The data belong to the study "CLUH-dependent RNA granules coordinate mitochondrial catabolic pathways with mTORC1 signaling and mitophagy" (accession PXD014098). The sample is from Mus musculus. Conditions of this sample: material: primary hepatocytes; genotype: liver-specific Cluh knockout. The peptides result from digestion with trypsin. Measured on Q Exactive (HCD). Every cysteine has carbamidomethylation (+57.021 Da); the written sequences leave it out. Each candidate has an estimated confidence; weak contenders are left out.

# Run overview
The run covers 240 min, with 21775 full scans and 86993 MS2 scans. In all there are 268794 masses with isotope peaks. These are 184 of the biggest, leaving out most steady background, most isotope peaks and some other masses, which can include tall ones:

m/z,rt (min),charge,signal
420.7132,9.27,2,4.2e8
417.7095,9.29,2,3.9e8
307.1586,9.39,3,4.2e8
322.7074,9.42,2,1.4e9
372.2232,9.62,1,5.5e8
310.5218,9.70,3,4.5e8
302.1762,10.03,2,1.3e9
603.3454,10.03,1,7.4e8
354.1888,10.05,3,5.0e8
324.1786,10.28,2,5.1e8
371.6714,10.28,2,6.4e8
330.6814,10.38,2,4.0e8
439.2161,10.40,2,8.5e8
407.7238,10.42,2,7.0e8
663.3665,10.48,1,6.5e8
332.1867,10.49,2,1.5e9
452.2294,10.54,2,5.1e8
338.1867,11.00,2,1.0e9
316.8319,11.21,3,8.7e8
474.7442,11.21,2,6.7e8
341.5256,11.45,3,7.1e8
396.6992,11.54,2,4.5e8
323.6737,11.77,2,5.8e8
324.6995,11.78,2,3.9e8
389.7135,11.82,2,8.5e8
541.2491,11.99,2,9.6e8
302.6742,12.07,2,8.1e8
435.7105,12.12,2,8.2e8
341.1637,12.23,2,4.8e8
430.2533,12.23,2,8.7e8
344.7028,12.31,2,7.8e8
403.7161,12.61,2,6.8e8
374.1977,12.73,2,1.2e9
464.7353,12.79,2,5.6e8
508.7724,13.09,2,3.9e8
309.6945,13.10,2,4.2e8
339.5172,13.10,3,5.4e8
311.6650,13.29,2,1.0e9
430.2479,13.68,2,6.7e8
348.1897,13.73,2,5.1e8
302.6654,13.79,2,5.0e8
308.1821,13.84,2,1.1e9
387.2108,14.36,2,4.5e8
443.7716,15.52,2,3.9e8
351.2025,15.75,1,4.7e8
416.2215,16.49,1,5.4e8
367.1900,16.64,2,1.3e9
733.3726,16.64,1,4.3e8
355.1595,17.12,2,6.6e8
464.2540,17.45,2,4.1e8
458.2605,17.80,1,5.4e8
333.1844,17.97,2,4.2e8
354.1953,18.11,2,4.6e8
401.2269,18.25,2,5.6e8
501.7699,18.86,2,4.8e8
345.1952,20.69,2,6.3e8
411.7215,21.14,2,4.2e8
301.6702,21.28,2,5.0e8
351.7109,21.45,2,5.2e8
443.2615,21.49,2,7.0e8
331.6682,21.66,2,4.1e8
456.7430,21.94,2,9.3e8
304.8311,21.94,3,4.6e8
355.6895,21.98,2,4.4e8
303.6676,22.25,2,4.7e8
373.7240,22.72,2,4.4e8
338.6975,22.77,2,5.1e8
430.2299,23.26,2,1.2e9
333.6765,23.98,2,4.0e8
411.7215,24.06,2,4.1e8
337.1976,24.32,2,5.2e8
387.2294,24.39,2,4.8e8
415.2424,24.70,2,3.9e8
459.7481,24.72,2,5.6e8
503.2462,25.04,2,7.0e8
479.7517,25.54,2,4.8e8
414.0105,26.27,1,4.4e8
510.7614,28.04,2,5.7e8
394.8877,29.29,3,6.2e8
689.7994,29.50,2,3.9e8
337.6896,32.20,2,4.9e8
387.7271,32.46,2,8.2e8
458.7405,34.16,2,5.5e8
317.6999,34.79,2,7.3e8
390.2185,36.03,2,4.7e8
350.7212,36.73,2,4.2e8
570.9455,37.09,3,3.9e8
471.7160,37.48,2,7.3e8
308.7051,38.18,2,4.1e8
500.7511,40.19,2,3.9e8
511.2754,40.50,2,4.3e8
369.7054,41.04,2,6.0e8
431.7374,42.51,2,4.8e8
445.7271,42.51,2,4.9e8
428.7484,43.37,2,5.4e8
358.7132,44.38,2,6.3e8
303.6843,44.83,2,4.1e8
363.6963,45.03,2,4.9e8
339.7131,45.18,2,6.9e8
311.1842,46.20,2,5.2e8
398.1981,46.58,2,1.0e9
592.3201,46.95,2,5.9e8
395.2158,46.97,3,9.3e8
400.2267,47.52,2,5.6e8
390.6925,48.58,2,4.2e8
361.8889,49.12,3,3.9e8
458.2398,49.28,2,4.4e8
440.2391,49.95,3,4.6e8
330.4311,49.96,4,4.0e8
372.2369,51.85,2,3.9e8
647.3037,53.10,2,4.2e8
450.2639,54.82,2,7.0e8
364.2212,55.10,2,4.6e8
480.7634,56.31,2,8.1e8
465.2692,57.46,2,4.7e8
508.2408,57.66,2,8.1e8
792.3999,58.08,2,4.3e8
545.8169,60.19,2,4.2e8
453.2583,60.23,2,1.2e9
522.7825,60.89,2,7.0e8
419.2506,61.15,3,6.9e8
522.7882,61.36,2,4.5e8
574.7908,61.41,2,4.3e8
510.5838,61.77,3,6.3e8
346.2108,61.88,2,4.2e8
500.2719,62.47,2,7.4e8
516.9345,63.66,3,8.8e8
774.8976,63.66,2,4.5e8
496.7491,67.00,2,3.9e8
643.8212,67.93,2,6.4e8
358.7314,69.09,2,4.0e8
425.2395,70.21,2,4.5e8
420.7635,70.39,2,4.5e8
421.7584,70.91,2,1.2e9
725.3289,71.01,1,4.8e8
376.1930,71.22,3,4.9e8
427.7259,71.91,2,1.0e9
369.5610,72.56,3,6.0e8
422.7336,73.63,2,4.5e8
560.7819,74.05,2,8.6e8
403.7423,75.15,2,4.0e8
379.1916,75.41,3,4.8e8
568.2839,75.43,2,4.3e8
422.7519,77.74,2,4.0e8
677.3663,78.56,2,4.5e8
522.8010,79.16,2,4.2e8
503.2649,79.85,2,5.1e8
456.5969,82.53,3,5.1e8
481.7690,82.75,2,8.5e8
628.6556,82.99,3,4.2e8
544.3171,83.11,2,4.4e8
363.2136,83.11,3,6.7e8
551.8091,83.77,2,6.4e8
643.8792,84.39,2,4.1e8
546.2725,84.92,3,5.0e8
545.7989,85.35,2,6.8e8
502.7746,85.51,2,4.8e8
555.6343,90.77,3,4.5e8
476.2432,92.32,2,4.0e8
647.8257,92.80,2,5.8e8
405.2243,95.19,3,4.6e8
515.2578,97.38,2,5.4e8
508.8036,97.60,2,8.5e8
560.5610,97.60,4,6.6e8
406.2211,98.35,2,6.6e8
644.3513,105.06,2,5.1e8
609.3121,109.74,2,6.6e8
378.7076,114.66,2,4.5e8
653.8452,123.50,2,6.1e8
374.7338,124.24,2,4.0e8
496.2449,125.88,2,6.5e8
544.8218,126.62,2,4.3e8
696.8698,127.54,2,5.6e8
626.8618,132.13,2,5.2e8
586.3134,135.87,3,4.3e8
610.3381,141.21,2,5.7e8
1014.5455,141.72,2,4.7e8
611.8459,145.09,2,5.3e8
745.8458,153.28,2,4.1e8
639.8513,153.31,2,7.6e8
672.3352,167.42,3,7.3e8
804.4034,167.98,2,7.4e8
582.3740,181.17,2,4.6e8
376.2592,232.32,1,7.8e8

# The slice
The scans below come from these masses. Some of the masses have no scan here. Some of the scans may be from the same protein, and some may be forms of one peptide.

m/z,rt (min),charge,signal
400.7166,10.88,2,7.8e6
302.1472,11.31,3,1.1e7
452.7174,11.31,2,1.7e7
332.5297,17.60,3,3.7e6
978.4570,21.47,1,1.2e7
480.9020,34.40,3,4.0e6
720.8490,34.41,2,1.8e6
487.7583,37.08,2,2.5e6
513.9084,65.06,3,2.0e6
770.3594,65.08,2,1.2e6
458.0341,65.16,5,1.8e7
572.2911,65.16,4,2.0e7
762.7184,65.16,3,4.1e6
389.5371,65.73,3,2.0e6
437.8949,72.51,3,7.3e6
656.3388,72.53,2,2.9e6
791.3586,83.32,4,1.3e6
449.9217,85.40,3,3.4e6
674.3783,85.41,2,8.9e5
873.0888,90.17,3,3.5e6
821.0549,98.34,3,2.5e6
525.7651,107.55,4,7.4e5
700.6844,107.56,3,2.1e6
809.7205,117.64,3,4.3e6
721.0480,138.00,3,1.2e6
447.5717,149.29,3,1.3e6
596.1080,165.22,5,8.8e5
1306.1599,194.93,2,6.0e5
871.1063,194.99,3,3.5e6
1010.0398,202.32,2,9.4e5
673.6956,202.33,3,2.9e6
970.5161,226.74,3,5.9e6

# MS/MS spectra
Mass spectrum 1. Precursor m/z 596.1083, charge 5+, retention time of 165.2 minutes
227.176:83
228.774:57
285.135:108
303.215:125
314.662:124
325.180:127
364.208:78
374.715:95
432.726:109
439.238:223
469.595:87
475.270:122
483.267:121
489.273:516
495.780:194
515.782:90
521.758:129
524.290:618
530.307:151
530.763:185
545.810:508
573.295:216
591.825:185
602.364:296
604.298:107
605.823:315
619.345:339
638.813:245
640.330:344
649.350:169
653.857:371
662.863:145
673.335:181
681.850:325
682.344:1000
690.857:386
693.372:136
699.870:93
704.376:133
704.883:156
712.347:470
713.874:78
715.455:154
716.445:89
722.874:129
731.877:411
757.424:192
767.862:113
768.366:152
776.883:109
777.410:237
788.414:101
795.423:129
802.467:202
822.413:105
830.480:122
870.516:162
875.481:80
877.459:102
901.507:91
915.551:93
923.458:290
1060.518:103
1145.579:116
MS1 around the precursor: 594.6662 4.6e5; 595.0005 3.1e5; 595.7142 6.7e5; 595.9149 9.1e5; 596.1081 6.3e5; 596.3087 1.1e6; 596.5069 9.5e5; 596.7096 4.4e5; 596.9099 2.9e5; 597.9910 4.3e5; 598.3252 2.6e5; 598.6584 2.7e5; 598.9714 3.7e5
Putative peptide: RAVNAHVELGYSTLVGVFHTEYGALNR picked at isotope +3 [90%]
Fragment assignments:
internal FH 285.135
b6^2+ 325.180
b7^2+ 374.715
b8^2+ 439.238
b9^2+ 495.780
b10-NH3^2+ 515.782
y9-H2O^2+ 521.758
b10^2+ 524.290
y5 530.307
y9^2+ 530.763
y10^2+ 604.298
b11^2+ 605.823
b12-H2O^2+ 640.330
b6 649.350
y12-H2O^2+ 673.335
y12^2+ 682.344
b13-H2O^2+ 690.857
y6 693.372
b13^2+ 699.870
y13-H2O^2+ 722.874
y13^2+ 731.877
y14^2+ 788.414
y7 822.413
b8 877.459
y8 923.458
y9 1060.518

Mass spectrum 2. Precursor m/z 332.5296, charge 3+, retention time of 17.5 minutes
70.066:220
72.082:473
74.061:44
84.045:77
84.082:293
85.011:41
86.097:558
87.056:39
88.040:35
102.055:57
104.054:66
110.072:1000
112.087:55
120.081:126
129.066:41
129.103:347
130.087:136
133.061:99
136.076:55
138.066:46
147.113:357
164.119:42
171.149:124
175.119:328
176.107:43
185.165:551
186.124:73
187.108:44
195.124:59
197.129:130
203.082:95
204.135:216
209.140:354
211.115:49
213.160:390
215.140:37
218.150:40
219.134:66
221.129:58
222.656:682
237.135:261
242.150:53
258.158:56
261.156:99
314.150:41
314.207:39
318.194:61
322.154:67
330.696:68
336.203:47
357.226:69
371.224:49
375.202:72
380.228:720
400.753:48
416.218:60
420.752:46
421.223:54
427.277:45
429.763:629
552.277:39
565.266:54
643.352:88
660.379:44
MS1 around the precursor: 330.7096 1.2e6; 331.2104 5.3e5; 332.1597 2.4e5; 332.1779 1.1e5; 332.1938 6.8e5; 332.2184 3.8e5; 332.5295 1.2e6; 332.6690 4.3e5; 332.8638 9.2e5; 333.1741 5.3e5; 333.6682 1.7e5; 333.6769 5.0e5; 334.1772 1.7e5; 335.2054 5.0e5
Putative peptide: HVVSEIRR [99%]
Fragment assignments:
immonium V 72.082
immonium E-H2O 84.045
immonium L/I 86.097
immonium E 102.055
immonium H 110.072
immonium R-NH3 112.087
y1 175.119
internal VS 187.108
a2 209.140
y3^2+ 222.656
b2 237.135
b3-H2O 318.194
y5^2+ 330.696
b3 336.203
y6-H2O^2+ 371.224
y6^2+ 380.228
y3-NH3 427.277
y7^2+ 429.763
b5 552.277
y5-NH3 643.352
y5 660.379

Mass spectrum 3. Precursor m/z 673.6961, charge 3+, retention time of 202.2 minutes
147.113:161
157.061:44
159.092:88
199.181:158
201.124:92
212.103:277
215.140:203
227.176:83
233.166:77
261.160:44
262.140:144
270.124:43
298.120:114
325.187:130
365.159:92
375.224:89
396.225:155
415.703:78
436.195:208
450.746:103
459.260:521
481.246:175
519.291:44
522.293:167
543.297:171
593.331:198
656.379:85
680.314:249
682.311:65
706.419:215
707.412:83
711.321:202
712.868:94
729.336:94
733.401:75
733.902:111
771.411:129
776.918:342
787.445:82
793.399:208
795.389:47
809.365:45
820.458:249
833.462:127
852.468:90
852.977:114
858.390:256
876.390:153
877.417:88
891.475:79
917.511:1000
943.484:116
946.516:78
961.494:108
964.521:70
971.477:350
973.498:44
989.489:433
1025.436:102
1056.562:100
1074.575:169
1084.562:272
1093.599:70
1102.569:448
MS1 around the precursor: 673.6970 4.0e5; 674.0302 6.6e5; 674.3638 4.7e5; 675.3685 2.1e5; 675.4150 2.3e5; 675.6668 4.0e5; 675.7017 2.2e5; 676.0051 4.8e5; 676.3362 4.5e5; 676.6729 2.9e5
Putative peptide: EWQERFLIPNLAFIDK [99%]
Fragment assignments:
y1 147.113
immonium W 159.092
internal LI-CO 199.181
internal PN 212.103
internal LI 227.176
internal FL-CO 233.166
internal FL 261.160
y2 262.140
b2-H2O 298.120
internal IPN 325.187
y3 375.224
internal PNLA 396.225
y8-NH3^2+ 450.746
y8^2+ 459.260
y4 522.293
internal PNLAF 543.297
y5 593.331
internal PNLAFI 656.379
y6 706.419
b5-H2O 711.321
b5 729.336
y7 820.458
b6-H2O 858.390
y8 917.511
a7 961.494
b7-H2O 971.477
b7 989.489
a8 1074.575
b8-H2O 1084.562
b8 1102.569

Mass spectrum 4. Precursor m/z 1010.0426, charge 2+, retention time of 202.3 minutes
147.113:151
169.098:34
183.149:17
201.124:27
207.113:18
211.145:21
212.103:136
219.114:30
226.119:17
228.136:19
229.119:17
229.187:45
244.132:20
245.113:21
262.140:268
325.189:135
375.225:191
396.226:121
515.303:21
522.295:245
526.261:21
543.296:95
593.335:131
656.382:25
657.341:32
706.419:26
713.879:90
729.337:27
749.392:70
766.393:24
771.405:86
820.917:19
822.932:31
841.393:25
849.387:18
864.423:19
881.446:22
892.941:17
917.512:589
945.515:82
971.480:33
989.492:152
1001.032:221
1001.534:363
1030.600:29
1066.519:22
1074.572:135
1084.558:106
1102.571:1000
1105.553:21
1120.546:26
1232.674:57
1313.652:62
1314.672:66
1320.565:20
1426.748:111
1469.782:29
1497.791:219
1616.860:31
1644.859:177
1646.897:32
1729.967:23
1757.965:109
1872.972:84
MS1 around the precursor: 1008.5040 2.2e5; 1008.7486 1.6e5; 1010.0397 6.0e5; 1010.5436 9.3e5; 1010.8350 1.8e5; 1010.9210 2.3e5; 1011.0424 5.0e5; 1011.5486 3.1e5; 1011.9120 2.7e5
Same neutral mass as scan 3, at another charge and at about the same time. Recurring here: scan 3's b8, y1, y2, y3, y4, y5, y6 and y8.
Putative peptide: EWQERFLIPNLAFIDK [99%]
Fragment assignments:
y1 147.113
internal IP-CO 183.149
internal ID-CO 201.124
internal IP 211.145
internal PN 212.103
internal AF 219.114
internal NL 228.136
internal ID 229.119
y2-H2O 244.132
y2-NH3 245.113
y2 262.140
internal IPN 325.189
y3 375.225
internal PNLA 396.226
y4 522.295
internal PNLAF 543.296
y5 593.335
internal PNLAFI 656.382
b10^2+ 657.341
y6 706.419
b11^2+ 713.879
b5 729.337
b12^2+ 749.392
b13^2+ 822.932
y8 917.512
y15^2+ 945.515
b7-H2O 971.480
b7 989.492
p-H2O^2+ 1001.032
p-NH3^2+ 1001.534
y9 1030.600
a8 1074.572
b8-H2O 1084.558
b8 1102.571
b10 1313.652
b11 1426.748
b12 1497.791
a13 1616.860
b13 1644.859
b14 1757.965
b15 1872.972

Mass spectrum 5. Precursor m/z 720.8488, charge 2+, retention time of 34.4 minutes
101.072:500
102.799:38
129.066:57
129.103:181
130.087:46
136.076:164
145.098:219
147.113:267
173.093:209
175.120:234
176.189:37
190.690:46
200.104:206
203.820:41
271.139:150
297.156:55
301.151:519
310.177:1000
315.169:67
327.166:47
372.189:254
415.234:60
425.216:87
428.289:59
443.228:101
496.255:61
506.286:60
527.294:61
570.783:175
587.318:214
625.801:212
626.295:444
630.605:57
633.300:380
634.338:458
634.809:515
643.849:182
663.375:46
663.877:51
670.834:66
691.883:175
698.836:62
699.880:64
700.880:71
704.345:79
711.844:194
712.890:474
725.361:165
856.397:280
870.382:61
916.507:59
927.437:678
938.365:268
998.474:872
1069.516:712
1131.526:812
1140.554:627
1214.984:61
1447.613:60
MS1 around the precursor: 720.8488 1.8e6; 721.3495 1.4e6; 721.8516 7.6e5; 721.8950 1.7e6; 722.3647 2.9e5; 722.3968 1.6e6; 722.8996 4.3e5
Putative peptide: TAQAAAAMSRGDYK [99%]
Fragment assignments:
immonium Q 101.072
y1-H2O 129.103
y1-NH3 130.087
immonium Y 136.076
a2 145.098
y1 147.113
b2 173.093
internal AQ 200.104
internal AQA 271.139
b3 301.151
y2 310.177
b4 372.189
a5 415.234
b5-H2O 425.216
b5 443.228
b6-H2O 496.255
y11^2+ 570.783
y12-H2O^2+ 625.801
y12-NH3^2+ 626.295
y12^2+ 634.809
p-H2O^2+ 711.844
y6 725.361
y7 856.397
y8 927.437
y9 998.474
y10 1069.516
b12 1131.526
y11 1140.554

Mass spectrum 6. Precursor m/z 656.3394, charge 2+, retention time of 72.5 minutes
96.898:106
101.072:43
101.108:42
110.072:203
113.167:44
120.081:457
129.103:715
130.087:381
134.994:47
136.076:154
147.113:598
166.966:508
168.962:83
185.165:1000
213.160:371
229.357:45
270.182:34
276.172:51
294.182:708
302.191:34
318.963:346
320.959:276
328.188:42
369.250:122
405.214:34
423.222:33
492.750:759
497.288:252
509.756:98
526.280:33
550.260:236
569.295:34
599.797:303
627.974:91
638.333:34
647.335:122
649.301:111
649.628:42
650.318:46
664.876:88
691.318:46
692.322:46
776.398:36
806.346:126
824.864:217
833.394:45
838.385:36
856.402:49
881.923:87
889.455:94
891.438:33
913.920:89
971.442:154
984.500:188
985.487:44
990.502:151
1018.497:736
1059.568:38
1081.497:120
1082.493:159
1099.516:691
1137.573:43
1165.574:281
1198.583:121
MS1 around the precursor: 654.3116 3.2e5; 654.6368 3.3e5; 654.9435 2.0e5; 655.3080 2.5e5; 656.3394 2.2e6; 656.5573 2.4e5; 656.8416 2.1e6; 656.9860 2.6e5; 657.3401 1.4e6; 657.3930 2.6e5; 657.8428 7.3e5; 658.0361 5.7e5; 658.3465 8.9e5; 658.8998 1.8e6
Putative peptide: IVDGSRFNEFK [99%]
Fragment assignments:
immonium K 101.108
immonium F 120.081
y1-H2O 129.103
y1-NH3 130.087
y1 147.113
a2 185.165
b2 213.160
y2-H2O 276.172
y2 294.182
b3 328.188
y3-H2O 405.214
y3 423.222
y8^2+ 492.750
b9^2+ 509.756
y9^2+ 550.260
y10^2+ 599.797
p-H2O^2+ 647.335
b8 889.455
y8 984.500
a9 990.502
b9 1018.497
y9-H2O 1081.497
y9-NH3 1082.493
y9 1099.516
a10 1137.573
b10 1165.574
y10 1198.583

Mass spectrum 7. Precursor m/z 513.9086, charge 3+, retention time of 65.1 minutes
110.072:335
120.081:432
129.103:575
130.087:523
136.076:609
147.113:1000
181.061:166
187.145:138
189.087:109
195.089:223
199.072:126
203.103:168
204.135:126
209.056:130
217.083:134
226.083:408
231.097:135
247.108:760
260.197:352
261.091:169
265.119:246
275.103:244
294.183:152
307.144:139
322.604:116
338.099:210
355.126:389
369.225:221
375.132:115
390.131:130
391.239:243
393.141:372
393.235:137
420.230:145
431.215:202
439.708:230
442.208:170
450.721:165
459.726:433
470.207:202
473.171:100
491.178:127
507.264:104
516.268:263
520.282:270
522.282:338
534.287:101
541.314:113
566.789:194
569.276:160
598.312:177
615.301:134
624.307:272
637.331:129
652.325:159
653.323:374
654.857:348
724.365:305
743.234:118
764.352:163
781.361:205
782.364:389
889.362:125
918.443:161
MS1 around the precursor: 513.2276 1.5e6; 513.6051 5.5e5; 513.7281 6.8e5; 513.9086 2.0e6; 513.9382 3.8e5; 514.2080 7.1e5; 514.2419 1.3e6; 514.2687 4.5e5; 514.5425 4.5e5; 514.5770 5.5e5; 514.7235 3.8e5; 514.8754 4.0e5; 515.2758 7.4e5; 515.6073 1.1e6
Putative peptide: EYDTIGHSAFTNGK [99%]
Fragment assignments:
immonium H 110.072
immonium F 120.081
y1-H2O 129.103
y1-NH3 130.087
immonium Y 136.076
y1 147.113
y2 204.135
a2 265.119
b2-H2O 275.103
b3-H2O 390.131
y8^2+ 431.215
y9-H2O^2+ 450.721
y9^2+ 459.726
b4-H2O 491.178
y10-H2O^2+ 507.264
y10^2+ 516.268
y11^2+ 566.789
y12-H2O^2+ 615.301
y12^2+ 624.307
y6 637.331
y7 724.365
y9 918.443

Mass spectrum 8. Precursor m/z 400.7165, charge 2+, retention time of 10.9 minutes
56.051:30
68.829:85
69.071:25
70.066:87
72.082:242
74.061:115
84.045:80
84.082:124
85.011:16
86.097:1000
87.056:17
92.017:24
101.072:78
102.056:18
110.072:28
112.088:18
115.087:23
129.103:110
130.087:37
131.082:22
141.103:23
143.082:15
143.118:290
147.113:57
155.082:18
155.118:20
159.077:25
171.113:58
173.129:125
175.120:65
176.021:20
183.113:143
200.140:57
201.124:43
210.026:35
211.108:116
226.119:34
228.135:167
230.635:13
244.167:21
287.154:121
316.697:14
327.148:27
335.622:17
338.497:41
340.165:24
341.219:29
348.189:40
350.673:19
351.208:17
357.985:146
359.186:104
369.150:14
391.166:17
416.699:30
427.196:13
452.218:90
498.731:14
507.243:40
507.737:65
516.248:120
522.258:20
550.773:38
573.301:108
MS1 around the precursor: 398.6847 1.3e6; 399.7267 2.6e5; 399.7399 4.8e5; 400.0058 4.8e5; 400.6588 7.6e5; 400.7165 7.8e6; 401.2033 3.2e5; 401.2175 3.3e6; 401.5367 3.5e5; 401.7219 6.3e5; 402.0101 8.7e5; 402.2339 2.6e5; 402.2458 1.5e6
Putative peptide: LNPQNSK [60%]; anything else [40%]
Fragment assignments:
immonium P 70.066
immonium Q-NH3 84.045
immonium K-NH3 84.082
immonium L/I 86.097
immonium N 87.056
immonium Q 101.072
y1-H2O 129.103
y1-NH3 130.087
y1 147.113
a2 200.140
b2-NH3 211.108
b2 228.135
y5^2+ 287.154
internal NPQ 340.165
y3 348.189
internal PQNS 427.196
y5 573.301

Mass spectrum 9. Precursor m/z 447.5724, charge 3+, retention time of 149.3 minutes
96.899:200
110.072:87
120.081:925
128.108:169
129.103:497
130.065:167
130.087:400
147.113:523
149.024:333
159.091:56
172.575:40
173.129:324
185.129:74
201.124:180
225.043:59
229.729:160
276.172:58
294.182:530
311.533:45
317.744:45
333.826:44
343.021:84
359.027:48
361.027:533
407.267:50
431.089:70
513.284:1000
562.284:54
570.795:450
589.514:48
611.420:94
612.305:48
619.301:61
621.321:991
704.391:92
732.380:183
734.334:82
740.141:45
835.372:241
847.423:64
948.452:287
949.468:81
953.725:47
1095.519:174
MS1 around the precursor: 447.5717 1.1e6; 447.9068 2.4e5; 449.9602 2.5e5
Putative peptide: VTDFREWIFK [99%]
Fragment assignments:
immonium F 120.081
y1-H2O 129.103
y1-NH3 130.087
y1 147.113
immonium W 159.091
a2 173.129
b2 201.124
y2-H2O 276.172
y2 294.182
y3 407.267
y7^2+ 513.284
y8-NH3^2+ 562.284
y8^2+ 570.795
internal FREW 619.301
y9^2+ 621.321

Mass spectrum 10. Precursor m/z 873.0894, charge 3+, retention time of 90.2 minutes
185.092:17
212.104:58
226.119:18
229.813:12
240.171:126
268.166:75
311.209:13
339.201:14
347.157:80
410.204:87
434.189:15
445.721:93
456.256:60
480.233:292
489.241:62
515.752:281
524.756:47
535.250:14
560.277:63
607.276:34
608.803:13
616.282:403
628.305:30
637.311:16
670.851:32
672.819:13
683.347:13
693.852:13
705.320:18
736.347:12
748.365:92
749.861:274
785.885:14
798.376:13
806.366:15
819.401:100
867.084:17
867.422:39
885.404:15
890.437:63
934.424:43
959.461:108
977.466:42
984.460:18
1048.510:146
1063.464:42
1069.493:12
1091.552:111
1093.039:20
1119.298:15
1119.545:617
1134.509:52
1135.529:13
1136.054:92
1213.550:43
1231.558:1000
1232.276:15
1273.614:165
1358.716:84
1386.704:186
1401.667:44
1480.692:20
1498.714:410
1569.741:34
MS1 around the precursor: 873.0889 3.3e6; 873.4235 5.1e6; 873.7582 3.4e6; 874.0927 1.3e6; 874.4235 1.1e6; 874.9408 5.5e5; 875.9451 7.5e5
Putative peptide: RIADYEAASAAPGIPAEQTRDSPSGS [99%]
Fragment assignments:
internal SP 185.092
internal APG 226.119
internal PGI 268.166
internal APGI 339.201
y4 347.157
b7^2+ 410.204
y5 434.189
b8^2+ 445.721
b4 456.256
b9-H2O^2+ 480.233
b9^2+ 489.241
b10-H2O^2+ 515.752
b10^2+ 524.756
b11^2+ 560.277
y12-H2O^2+ 607.276
b12^2+ 608.803
y12^2+ 616.282
b13-H2O^2+ 628.305
b13^2+ 637.311
y13^2+ 672.819
internal PAEQTR 683.347
b14^2+ 693.852
y7 705.320
b6 748.365
y15^2+ 749.861
y8 806.366
b7 819.401
p-H2O^3+ 867.084
p-NH3^3+ 867.422
b8 890.437
y9 934.424
b9-H2O 959.461
b9 977.466
b10 1048.510
y10 1063.464
a11 1091.552
b11 1119.545
y11 1134.509
b22^2+ 1136.054
y12-H2O 1213.550
y12 1231.558
b13 1273.614
a14 1358.716
b14 1386.704
y14 1401.667
y15-H2O 1480.692
y15 1498.714
y16 1569.741

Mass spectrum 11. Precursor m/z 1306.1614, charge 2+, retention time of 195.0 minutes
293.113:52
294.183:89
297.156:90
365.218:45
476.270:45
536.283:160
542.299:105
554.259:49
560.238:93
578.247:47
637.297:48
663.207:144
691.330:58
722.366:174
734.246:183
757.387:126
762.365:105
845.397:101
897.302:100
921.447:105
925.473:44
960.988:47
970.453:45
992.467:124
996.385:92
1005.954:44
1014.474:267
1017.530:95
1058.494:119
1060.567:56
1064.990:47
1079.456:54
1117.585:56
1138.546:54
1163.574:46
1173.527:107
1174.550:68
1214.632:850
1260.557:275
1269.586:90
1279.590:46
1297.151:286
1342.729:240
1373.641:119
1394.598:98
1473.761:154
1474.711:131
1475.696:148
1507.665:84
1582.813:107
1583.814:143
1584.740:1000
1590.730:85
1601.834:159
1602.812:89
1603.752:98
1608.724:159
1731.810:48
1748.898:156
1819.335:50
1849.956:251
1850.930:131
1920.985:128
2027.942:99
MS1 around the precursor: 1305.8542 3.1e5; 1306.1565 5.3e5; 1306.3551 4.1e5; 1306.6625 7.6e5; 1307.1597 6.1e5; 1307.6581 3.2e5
Putative peptide: EGVYELATFQMKPGGPALWGNAFK [99%]
Fragment assignments:
internal YE 293.113
y2 294.183
y3 365.218
y5 536.283
b5-H2O 560.238
b5 578.247
b6 691.330
y6 722.366
b7 762.365
b8-H2O 845.397
y17^2+ 925.473
y18^2+ 960.988
b9-H2O 992.467
y19^2+ 1017.530
b20-NH3^2+ 1058.494
y10 1060.567
y11 1117.585
b10 1138.546
y21^2+ 1163.574
y12 1214.632
b11 1269.586
p-H2O^2+ 1297.151
y13 1342.729
y14 1473.761
y15 1601.834
y16 1748.898
y17 1849.956
y18 1920.985

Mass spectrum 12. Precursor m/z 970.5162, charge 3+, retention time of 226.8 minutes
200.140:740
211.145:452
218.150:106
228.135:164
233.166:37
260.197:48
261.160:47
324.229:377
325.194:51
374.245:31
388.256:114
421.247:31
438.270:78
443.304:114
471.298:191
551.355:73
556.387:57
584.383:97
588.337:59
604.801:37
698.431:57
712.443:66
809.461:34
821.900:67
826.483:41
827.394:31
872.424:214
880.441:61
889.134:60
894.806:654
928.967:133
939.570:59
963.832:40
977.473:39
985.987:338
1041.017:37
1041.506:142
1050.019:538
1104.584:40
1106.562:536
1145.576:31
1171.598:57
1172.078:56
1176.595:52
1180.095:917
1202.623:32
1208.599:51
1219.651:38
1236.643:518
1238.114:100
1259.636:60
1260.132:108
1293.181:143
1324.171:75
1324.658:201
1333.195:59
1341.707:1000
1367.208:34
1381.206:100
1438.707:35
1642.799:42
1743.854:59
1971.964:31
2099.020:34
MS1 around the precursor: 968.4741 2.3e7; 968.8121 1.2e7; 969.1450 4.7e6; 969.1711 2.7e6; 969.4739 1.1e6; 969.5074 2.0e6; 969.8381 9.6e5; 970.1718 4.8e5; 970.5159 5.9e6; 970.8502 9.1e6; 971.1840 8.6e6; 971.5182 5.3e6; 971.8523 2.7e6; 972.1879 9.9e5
Putative peptide: NIPLLFLQNITGFMVGRDYEAEGIAK [99%]
Fragment assignments:
a2 200.140
internal IP 211.145
y2 218.150
b2 228.135
internal LF-CO 233.166
internal LF 261.160
internal IPL 324.229
internal LLF 374.245
y4 388.256
b4-NH3 421.247
b4 438.270
internal PLLF 471.298
b5 551.355
internal PLLFL 584.383
y6 588.337
y11^2+ 604.801
b6 698.431
internal PLLFLQ 712.443
y15^2+ 821.900
y16^2+ 872.424
y8 880.441
y24^3+ 894.806
y17^2+ 928.967
b8 939.570
y18^2+ 985.987
y19-H2O^2+ 1041.017
y19-NH3^2+ 1041.506
y19^2+ 1050.019
y20^2+ 1106.562
y21^2+ 1180.095
y11 1208.599
y22^2+ 1236.643
y23^2+ 1293.181
y24-NH3^2+ 1333.195
y24^2+ 1341.707
y13 1438.707
y15 1642.799
y16 1743.854
y19 2099.020

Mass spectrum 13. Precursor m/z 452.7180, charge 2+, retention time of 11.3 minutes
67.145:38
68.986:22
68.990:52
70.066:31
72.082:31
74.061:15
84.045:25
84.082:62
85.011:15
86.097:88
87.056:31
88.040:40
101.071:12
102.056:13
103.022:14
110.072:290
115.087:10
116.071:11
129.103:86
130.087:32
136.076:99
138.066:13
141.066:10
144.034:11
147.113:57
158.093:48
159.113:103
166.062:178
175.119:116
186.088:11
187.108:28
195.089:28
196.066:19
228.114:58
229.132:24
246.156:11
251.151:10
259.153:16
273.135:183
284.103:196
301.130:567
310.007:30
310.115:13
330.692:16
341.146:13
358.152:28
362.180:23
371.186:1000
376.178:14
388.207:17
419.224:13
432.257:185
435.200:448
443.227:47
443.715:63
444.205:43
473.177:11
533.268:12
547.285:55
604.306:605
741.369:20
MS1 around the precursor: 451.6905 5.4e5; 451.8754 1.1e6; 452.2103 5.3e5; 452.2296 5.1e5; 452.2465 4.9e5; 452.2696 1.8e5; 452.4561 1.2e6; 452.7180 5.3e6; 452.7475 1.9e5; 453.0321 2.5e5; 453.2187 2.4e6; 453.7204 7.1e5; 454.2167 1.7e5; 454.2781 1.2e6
Putative peptide: YHGDSVAR [99%]
Fragment assignments:
immonium V 72.082
immonium D 88.040
immonium H 110.072
immonium Y 136.076
y1-NH3 158.093
internal SV-CO 159.113
y1 175.119
internal SV 187.108
internal HG 195.089
y2-NH3 229.132
y2 246.156
a2 273.135
b2 301.130
internal HGD 310.115
b3 358.152
y7-H2O^2+ 362.180
y7^2+ 371.186
y4 432.257
p-H2O^2+ 443.715
p-NH3^2+ 444.205
b4 473.177
y5 547.285
y6 604.306
y7 741.369

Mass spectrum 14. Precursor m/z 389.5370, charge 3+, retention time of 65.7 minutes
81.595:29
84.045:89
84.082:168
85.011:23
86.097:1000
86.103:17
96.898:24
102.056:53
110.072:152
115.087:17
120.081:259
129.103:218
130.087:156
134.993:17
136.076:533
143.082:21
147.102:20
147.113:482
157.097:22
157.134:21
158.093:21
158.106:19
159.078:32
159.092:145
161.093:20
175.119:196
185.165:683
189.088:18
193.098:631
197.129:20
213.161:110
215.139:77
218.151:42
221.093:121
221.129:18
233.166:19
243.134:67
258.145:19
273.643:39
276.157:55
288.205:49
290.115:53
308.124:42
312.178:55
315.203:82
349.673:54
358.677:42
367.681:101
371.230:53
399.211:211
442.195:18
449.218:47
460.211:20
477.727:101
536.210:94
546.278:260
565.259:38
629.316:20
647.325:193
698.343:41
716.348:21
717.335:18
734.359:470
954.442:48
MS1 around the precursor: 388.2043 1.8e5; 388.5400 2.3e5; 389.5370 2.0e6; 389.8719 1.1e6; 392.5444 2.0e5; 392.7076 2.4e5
Putative peptide: LVGYSTFSHR [99%]
Fragment assignments:
immonium L/I 86.097
immonium H 110.072
immonium F 120.081
internal VG-CO 129.103
immonium Y 136.076
internal VG 157.097
y1-NH3 158.093
internal ST-CO 161.093
y1 175.119
a2 185.165
internal ST 189.088
internal GY-CO 193.098
b2 213.161
internal GY 221.093
y4^2+ 273.643
internal GYS-H2O 290.115
internal GYS 308.124
y2 312.178
y6-H2O^2+ 358.677
y6^2+ 367.681
y3 399.211
y7^2+ 449.218
y8^2+ 477.727
y4 546.278
y5-H2O 629.316
y5 647.325
y6-H2O 716.348
y6-NH3 717.335
y6 734.359
y8 954.442

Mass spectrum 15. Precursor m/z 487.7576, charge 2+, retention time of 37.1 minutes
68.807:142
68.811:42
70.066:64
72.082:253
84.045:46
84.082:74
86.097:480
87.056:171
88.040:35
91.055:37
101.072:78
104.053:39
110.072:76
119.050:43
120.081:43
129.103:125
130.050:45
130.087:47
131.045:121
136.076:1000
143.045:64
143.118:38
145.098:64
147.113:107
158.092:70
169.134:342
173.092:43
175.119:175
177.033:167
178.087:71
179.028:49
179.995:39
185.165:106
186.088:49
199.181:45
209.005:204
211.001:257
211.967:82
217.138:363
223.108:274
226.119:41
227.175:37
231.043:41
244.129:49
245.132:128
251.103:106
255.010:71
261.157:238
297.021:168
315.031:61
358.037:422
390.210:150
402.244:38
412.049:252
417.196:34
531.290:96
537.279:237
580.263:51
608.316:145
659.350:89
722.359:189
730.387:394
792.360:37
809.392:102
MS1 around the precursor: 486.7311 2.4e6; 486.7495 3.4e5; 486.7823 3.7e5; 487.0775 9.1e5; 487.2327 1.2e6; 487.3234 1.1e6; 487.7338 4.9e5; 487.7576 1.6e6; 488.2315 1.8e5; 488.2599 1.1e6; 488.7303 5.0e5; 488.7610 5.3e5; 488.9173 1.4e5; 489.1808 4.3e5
Putative peptide: LMAQEQVR [99%]
Fragment assignments:
immonium V 72.082
immonium E-H2O 84.045
immonium L/I 86.097
immonium Q 101.072
immonium M 104.053
y1-NH3 158.092
y1 175.119
a2 217.138
b2 245.132
y3 402.244
y4 531.290
y5 659.350
y6 730.387

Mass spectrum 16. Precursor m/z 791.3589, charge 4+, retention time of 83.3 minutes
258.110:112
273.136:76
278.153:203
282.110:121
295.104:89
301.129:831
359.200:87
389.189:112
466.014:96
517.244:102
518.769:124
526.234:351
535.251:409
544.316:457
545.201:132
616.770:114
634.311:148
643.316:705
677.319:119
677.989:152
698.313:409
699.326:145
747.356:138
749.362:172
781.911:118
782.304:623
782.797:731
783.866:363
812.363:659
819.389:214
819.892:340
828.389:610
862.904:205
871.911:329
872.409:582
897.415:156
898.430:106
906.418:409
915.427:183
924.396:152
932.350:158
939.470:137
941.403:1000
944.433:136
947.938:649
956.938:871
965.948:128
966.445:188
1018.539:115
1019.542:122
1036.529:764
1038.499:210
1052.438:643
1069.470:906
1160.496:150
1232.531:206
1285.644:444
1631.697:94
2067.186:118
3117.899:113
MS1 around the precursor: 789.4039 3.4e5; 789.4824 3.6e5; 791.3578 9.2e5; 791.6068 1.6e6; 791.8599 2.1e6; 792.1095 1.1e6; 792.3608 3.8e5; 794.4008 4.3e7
Putative peptide: YHGDSVARLGTQPDSASSTYQENYEQMK [99%]
Fragment assignments:
internal QE 258.110
a2 273.136
y2 278.153
b2 301.129
y3-NH3 389.189
y4-H2O 517.244
y8-H2O^2+ 526.234
y4 535.251
y9^2+ 616.770
b12-H2O^2+ 634.311
b12^2+ 643.316
y5 698.313
b14^2+ 749.362
b15-H2O^2+ 783.866
y6 812.363
b16-H2O^2+ 819.389
b16-NH3^2+ 819.892
b16^2+ 828.389
b17-H2O^2+ 862.904
b17^2+ 871.911
b17^2+ isotope 872.409
y24^3+ 897.415
b18-H2O^2+ 906.418
b18^2+ 915.427
y7 941.403
b19-H2O^2+ 956.938
b19^2+ 965.948
b19^2+ isotope 966.445
b10-H2O 1038.499
y8-NH3 1052.438
y8 1069.470
y9 1232.531
b12 1285.644

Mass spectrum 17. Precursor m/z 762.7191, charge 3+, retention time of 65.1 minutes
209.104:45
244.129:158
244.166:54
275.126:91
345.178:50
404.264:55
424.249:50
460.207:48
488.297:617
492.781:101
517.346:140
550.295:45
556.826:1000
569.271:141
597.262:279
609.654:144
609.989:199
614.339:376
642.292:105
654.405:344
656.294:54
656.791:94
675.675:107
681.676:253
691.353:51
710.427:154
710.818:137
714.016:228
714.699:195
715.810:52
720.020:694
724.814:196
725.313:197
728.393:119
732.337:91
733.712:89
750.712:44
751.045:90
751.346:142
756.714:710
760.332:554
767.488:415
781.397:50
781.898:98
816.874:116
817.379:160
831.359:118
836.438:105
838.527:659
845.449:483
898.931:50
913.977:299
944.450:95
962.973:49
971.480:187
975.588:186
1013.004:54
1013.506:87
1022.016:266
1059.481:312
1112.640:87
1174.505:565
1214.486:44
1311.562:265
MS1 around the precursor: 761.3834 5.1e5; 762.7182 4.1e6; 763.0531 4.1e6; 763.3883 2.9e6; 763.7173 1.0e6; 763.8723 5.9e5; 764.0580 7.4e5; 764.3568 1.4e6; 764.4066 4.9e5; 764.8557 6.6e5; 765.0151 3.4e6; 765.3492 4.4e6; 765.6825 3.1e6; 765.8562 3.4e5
Putative peptide: SGVTDHYALDDHHALHLTRK [99%]
Fragment assignments:
internal HA 209.104
b3 244.129
internal HH 275.126
b4 345.178
y3 404.264
b5 460.207
y8^2+ 488.297
y4 517.346
y9^2+ 556.826
a6 569.271
b6 597.262
y10^2+ 614.339
y5 654.405
b12^2+ 656.294
y17^3+ 681.676
y18^3+ 714.699
b13-H2O^2+ 715.810
b13^2+ 724.814
b13^2+ isotope 725.313
y12^2+ 728.393
a7 732.337
y19^3+ 733.712
p-H2O^3+ 756.714
b7 760.332
y6 767.488
b15^2+ 816.874
b15^2+ isotope 817.379
b8 831.359
y14-H2O^2+ 836.438
y7 838.527
y14^2+ 845.449
y15^2+ 913.977
b9 944.450
y16-NH3^2+ 962.973
y16^2+ 971.480
y8 975.588
y17-H2O^2+ 1013.004
y17-NH3^2+ 1013.506
y17^2+ 1022.016
b10 1059.481
y9 1112.640
b11 1174.505
b12 1311.562

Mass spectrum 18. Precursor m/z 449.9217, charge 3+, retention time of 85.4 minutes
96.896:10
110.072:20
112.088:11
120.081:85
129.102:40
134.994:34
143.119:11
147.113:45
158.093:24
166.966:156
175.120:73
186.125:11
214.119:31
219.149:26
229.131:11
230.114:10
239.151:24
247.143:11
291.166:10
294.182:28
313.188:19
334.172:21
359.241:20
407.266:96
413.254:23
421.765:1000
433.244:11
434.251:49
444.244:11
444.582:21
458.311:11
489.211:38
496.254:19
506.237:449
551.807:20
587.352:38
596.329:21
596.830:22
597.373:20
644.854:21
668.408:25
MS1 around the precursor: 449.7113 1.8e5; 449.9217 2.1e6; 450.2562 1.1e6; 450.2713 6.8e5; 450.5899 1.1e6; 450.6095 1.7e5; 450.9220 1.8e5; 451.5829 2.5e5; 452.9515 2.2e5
Putative peptide: RSFDVREVIAR [99%]
Fragment assignments:
immonium R-NH3 112.088
immonium F 120.081
y1-NH3 158.093
y1 175.120
y2-NH3 229.131
y5^2+ 294.182
y3 359.241
y7-NH3^2+ 413.254
y7^2+ 421.765
p-NH3^3+ 444.244
y4 458.311
b4-NH3 489.211
b4 506.237
b9^2+ 551.807
y5 587.352
y10^2+ 596.329
y10^2+ isotope 596.830

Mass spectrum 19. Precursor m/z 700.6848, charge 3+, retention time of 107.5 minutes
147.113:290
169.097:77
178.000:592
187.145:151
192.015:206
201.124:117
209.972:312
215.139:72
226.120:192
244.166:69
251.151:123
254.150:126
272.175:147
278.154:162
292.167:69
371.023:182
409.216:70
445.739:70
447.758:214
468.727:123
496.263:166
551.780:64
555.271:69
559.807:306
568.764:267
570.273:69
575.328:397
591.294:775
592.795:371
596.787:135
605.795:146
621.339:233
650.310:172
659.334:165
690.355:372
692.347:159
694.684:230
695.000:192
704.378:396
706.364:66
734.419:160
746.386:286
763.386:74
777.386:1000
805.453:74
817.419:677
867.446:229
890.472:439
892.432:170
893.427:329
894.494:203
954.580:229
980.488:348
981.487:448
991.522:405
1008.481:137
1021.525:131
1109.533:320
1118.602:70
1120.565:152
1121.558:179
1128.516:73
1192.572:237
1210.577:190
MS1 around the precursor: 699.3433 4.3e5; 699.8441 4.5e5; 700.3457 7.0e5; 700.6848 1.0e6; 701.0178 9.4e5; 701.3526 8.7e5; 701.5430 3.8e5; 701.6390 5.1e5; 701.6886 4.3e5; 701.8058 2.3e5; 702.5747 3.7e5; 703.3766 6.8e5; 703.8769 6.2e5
Putative peptide: FREIAEAYETLSDANSRK [99%]
Fragment assignments:
y1 147.113
internal TL-CO 187.145
internal LS 201.124
internal TL 215.139
b7^2+ 409.216
y8^2+ 445.739
y9^2+ 496.263
y10-H2O^2+ 551.780
b9^2+ 555.271
y5 575.328
b10-H2O^2+ 596.787
b10^2+ 605.795
y6 690.355
p-H2O^3+ 694.684
b6 746.386
y7 777.386
b7 817.419
y8 890.472
b8 980.488
y9 991.522
b9 1109.533
y10 1120.565
b10-H2O 1192.572
b10 1210.577

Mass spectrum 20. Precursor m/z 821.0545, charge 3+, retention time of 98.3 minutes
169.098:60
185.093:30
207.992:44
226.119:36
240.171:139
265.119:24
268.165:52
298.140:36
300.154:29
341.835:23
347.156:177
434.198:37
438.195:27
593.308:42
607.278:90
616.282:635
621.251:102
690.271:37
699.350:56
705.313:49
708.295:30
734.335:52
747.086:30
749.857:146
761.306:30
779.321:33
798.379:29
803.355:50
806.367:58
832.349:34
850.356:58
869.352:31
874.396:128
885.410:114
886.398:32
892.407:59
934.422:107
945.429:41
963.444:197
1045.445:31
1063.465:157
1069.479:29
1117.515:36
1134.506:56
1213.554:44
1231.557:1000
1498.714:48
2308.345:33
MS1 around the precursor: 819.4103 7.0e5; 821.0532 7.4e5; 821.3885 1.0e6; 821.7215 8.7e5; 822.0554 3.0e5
Relative to scan 10, this peptide measures about 156.10 Da lighter. Shared peaks include that scan's y8, y9, y10, y11, y12, y12^2+, y15 and y15^2+. Shifted by that mass: that scan's b4 to 300.154 (b3 here), b8 to 734.335 (b7 here), b10 to 892.407 (b9 here), b11 to 963.444 (b10 here), b13 to 1117.515 (b12 here).
Putative peptide: IADYEAASAAPGIPAEQTRDSPSGS [99%]
Fragment assignments:
internal AP 169.098
internal SP 185.093
internal APG 226.119
internal PGI 268.165
internal PAE 298.140
b3 300.154
y4 347.156
y12-H2O^2+ 607.278
y12^2+ 616.282
y7 705.313
b7 734.335
y15^2+ 749.857
b8-H2O 803.355
y8 806.367
b9-H2O 874.396
b9 892.407
y9 934.422
b10-H2O 945.429
b10 963.444
y10-H2O 1045.445
y10 1063.465
b12 1117.515
y11 1134.506
y12-H2O 1213.554
y12 1231.557
y15 1498.714

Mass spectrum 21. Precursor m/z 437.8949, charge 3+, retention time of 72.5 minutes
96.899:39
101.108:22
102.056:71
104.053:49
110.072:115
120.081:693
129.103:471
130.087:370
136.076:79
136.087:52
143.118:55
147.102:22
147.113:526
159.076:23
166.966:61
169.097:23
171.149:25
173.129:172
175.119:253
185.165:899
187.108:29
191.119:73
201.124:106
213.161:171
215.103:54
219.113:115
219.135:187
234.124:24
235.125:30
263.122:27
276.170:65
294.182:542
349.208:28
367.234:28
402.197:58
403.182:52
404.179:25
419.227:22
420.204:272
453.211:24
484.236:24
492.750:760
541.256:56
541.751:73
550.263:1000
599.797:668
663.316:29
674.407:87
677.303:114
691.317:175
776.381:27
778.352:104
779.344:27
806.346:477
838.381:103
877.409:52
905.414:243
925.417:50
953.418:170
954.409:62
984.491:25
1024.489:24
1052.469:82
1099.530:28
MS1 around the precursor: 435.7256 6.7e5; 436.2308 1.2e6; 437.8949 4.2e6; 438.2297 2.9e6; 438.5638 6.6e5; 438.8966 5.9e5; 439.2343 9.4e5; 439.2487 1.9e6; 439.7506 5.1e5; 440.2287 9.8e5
Same neutral mass as scan 6, in a different charge state and at about the same time. Recurring here: scan 6's b2, y1, y2, y8, y8^2+, y9^2+ and y10^2+.
Putative peptide: IVDGSRFNEFK [99%]
Fragment assignments:
immonium K 101.108
immonium E 102.056
immonium F 120.081
y1-H2O 129.103
y1-NH3 130.087
y1 147.113
a2 185.165
internal VD-CO 187.108
b2 213.161
internal VD 215.103
y2-H2O 276.170
y2 294.182
y8-NH3^2+ 484.236
y8^2+ 492.750
y9-H2O^2+ 541.256
y9-NH3^2+ 541.751
y9^2+ 550.263
y10^2+ 599.797
y8 984.491

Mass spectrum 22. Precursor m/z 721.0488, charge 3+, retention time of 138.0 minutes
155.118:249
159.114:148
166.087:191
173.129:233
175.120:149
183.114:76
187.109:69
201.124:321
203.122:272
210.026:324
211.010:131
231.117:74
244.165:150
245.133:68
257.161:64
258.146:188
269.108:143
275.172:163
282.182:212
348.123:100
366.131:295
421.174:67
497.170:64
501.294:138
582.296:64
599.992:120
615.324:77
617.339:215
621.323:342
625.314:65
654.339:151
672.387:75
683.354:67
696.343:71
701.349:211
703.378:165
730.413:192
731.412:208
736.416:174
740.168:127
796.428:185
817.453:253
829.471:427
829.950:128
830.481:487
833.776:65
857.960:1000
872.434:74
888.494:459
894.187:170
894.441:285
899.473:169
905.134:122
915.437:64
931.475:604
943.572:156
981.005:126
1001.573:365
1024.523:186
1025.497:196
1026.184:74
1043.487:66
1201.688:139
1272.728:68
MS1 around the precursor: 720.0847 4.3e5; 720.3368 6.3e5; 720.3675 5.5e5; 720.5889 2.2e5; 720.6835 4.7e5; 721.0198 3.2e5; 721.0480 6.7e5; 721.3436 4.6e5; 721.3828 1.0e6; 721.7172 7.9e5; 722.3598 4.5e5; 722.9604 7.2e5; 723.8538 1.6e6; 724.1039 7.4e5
Putative peptide: ISVM(+15.99)GGEQAATVLATVARDQK [99%]
Fragment assignments:
internal SV-CO 159.114
a2 173.129
b2-H2O 183.114
internal SV 187.109
b2 201.124
y2-H2O 257.161
y2-NH3 258.146
y2 275.172
b3-H2O 282.182
y9^2+ 501.294
y5 617.339
y18^3+ 621.323
y19^3+ 654.339
y13^2+ 672.387
y20^3+ 683.354
y14^2+ 736.416
y7 817.453
y17^2+ 857.960
y8 888.494
y18-CH4SO^2+ 899.473
y18^2+ 931.475
y19^2+ 981.005
y9 1001.573
y20^2+ 1024.523
b11-H2O 1043.487
y11 1201.688
y12 1272.728

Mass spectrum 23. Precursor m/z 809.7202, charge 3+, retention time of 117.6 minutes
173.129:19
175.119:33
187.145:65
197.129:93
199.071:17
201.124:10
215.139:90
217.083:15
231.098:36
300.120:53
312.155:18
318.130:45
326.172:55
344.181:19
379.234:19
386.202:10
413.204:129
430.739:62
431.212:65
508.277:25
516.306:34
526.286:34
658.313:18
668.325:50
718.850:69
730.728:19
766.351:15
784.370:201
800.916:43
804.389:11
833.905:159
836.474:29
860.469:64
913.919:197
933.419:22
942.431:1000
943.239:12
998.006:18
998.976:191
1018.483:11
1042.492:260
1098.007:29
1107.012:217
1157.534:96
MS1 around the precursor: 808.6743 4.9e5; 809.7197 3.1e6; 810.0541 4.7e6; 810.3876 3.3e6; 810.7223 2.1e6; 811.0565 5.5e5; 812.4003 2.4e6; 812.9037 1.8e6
Putative peptide: ITESIGCVMTGMTADSRSQVQR [99%]
Fragment assignments:
internal SI-CO 173.129
y1 175.119
a2 187.145
b2-H2O 197.129
internal ES-H2O 199.071
internal SI 201.124
b2 215.139
internal ES 217.083
internal TE 231.098
internal TES-H2O 300.120
internal TES 318.130
b3-H2O 326.172
b3 344.181
b4-H2O 413.204
y7^2+ 430.739
b4 431.212
b5-H2O 526.286
y12^2+ 668.325
y13^2+ 718.850
y14^2+ 784.370
y15^2+ 833.905
y7 860.469
y16^2+ 913.919
y17-H2O^2+ 933.419
y17^2+ 942.431
y18^2+ 998.976
y19^2+ 1042.492
y20-H2O^2+ 1098.007
y20^2+ 1107.012
y21^2+ 1157.534

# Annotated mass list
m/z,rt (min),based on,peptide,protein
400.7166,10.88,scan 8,LNPQNSK (uncertain),"Mipep, if the peptide is right"
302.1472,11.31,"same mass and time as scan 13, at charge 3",YHGDSVAR,Mccc2
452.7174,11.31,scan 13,YHGDSVAR,Mccc2
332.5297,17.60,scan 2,HVVSEIRR,Galk1
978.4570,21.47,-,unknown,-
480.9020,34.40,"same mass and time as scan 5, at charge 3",TAQAAAAMSRGDYK,Galk1
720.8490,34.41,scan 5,TAQAAAAMSRGDYK,Galk1
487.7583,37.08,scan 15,LMAQEQVR,Phf3
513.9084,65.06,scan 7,EYDTIGHSAFTNGK,Dnajb9
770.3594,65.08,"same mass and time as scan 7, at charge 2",EYDTIGHSAFTNGK,Dnajb9
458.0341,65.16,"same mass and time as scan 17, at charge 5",SGVTDHYALDDHHALHLTRK,Mccc2
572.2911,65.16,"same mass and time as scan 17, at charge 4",SGVTDHYALDDHHALHLTRK,Mccc2
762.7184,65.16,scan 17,SGVTDHYALDDHHALHLTRK,Mccc2
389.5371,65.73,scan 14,LVGYSTFSHR,Mipep
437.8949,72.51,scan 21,IVDGSRFNEFK,Mccc2
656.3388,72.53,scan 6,IVDGSRFNEFK,Mccc2
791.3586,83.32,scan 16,YHGDSVARLGTQPDSASSTYQENYEQMK,Mccc2
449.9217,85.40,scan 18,RSFDVREVIAR,Mccc2
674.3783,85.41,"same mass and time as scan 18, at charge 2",RSFDVREVIAR,Mccc2
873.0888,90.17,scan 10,RIADYEAASAAPGIPAEQTRDSPSGS,Timm10b
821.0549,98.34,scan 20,IADYEAASAAPGIPAEQTRDSPSGS,Timm10b
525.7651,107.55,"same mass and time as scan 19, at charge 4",FREIAEAYETLSDANSRK,Dnajb9
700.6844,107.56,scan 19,FREIAEAYETLSDANSRK,Dnajb9
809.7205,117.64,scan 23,ITESIGCVMTGMTADSRSQVQR,Psma6
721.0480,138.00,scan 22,ISVM(+15.99)GGEQAATVLATVARDQK,Mccc2
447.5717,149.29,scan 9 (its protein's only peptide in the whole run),VTDFREWIFK,Hpn (rests on one peptide)
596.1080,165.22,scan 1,RAVNAHVELGYSTLVGVFHTEYGALNR picked at isotope +3,Nipsnap3b
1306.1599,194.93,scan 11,EGVYELATFQMKPGGPALWGNAFK,Nipsnap3b
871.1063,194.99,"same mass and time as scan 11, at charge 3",EGVYELATFQMKPGGPALWGNAFK,Nipsnap3b
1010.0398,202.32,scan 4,EWQERFLIPNLAFIDK,Nipsnap3b
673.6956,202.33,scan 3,EWQERFLIPNLAFIDK,Nipsnap3b
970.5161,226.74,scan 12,NIPLLFLQNITGFMVGRDYEAEGIAK,Mccc2

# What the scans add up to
- Scans 1, 3, 4 and 11: 3 peptides of Protein NipSnap homolog 3B (Nipsnap3b, Q9CQE1). These scans cover residues 108-123 and 143-193 of its 247 residues.
- Scans 2 and 5: 2 peptides of Galactokinase (Galk1, Q9R0N0). These scans cover residues 280-301 of its 392 residues.
- Scans 6, 12, 13, 16, 17, 18, 21 and 22: 7 peptides of Methylcrotonoyl-CoA carboxylase beta chain, mitochondrial (Mccc2, Q3ULD5). These scans cover residues 23-50, 270-289, 327-348, 395-420 and 470-490 of its 563 residues.
- Scans 7 and 19: 2 peptides of DnaJ homolog subfamily B member 9 (Dnajb9, Q9QYI6). These scans cover residues 67-98 of its 222 residues.
- Scans 10 and 20: 2 peptides of Mitochondrial import inner membrane translocase subunit Tim10 B (Timm10b, Q9WV96). These scans cover residues 75-100 of its 100 residues.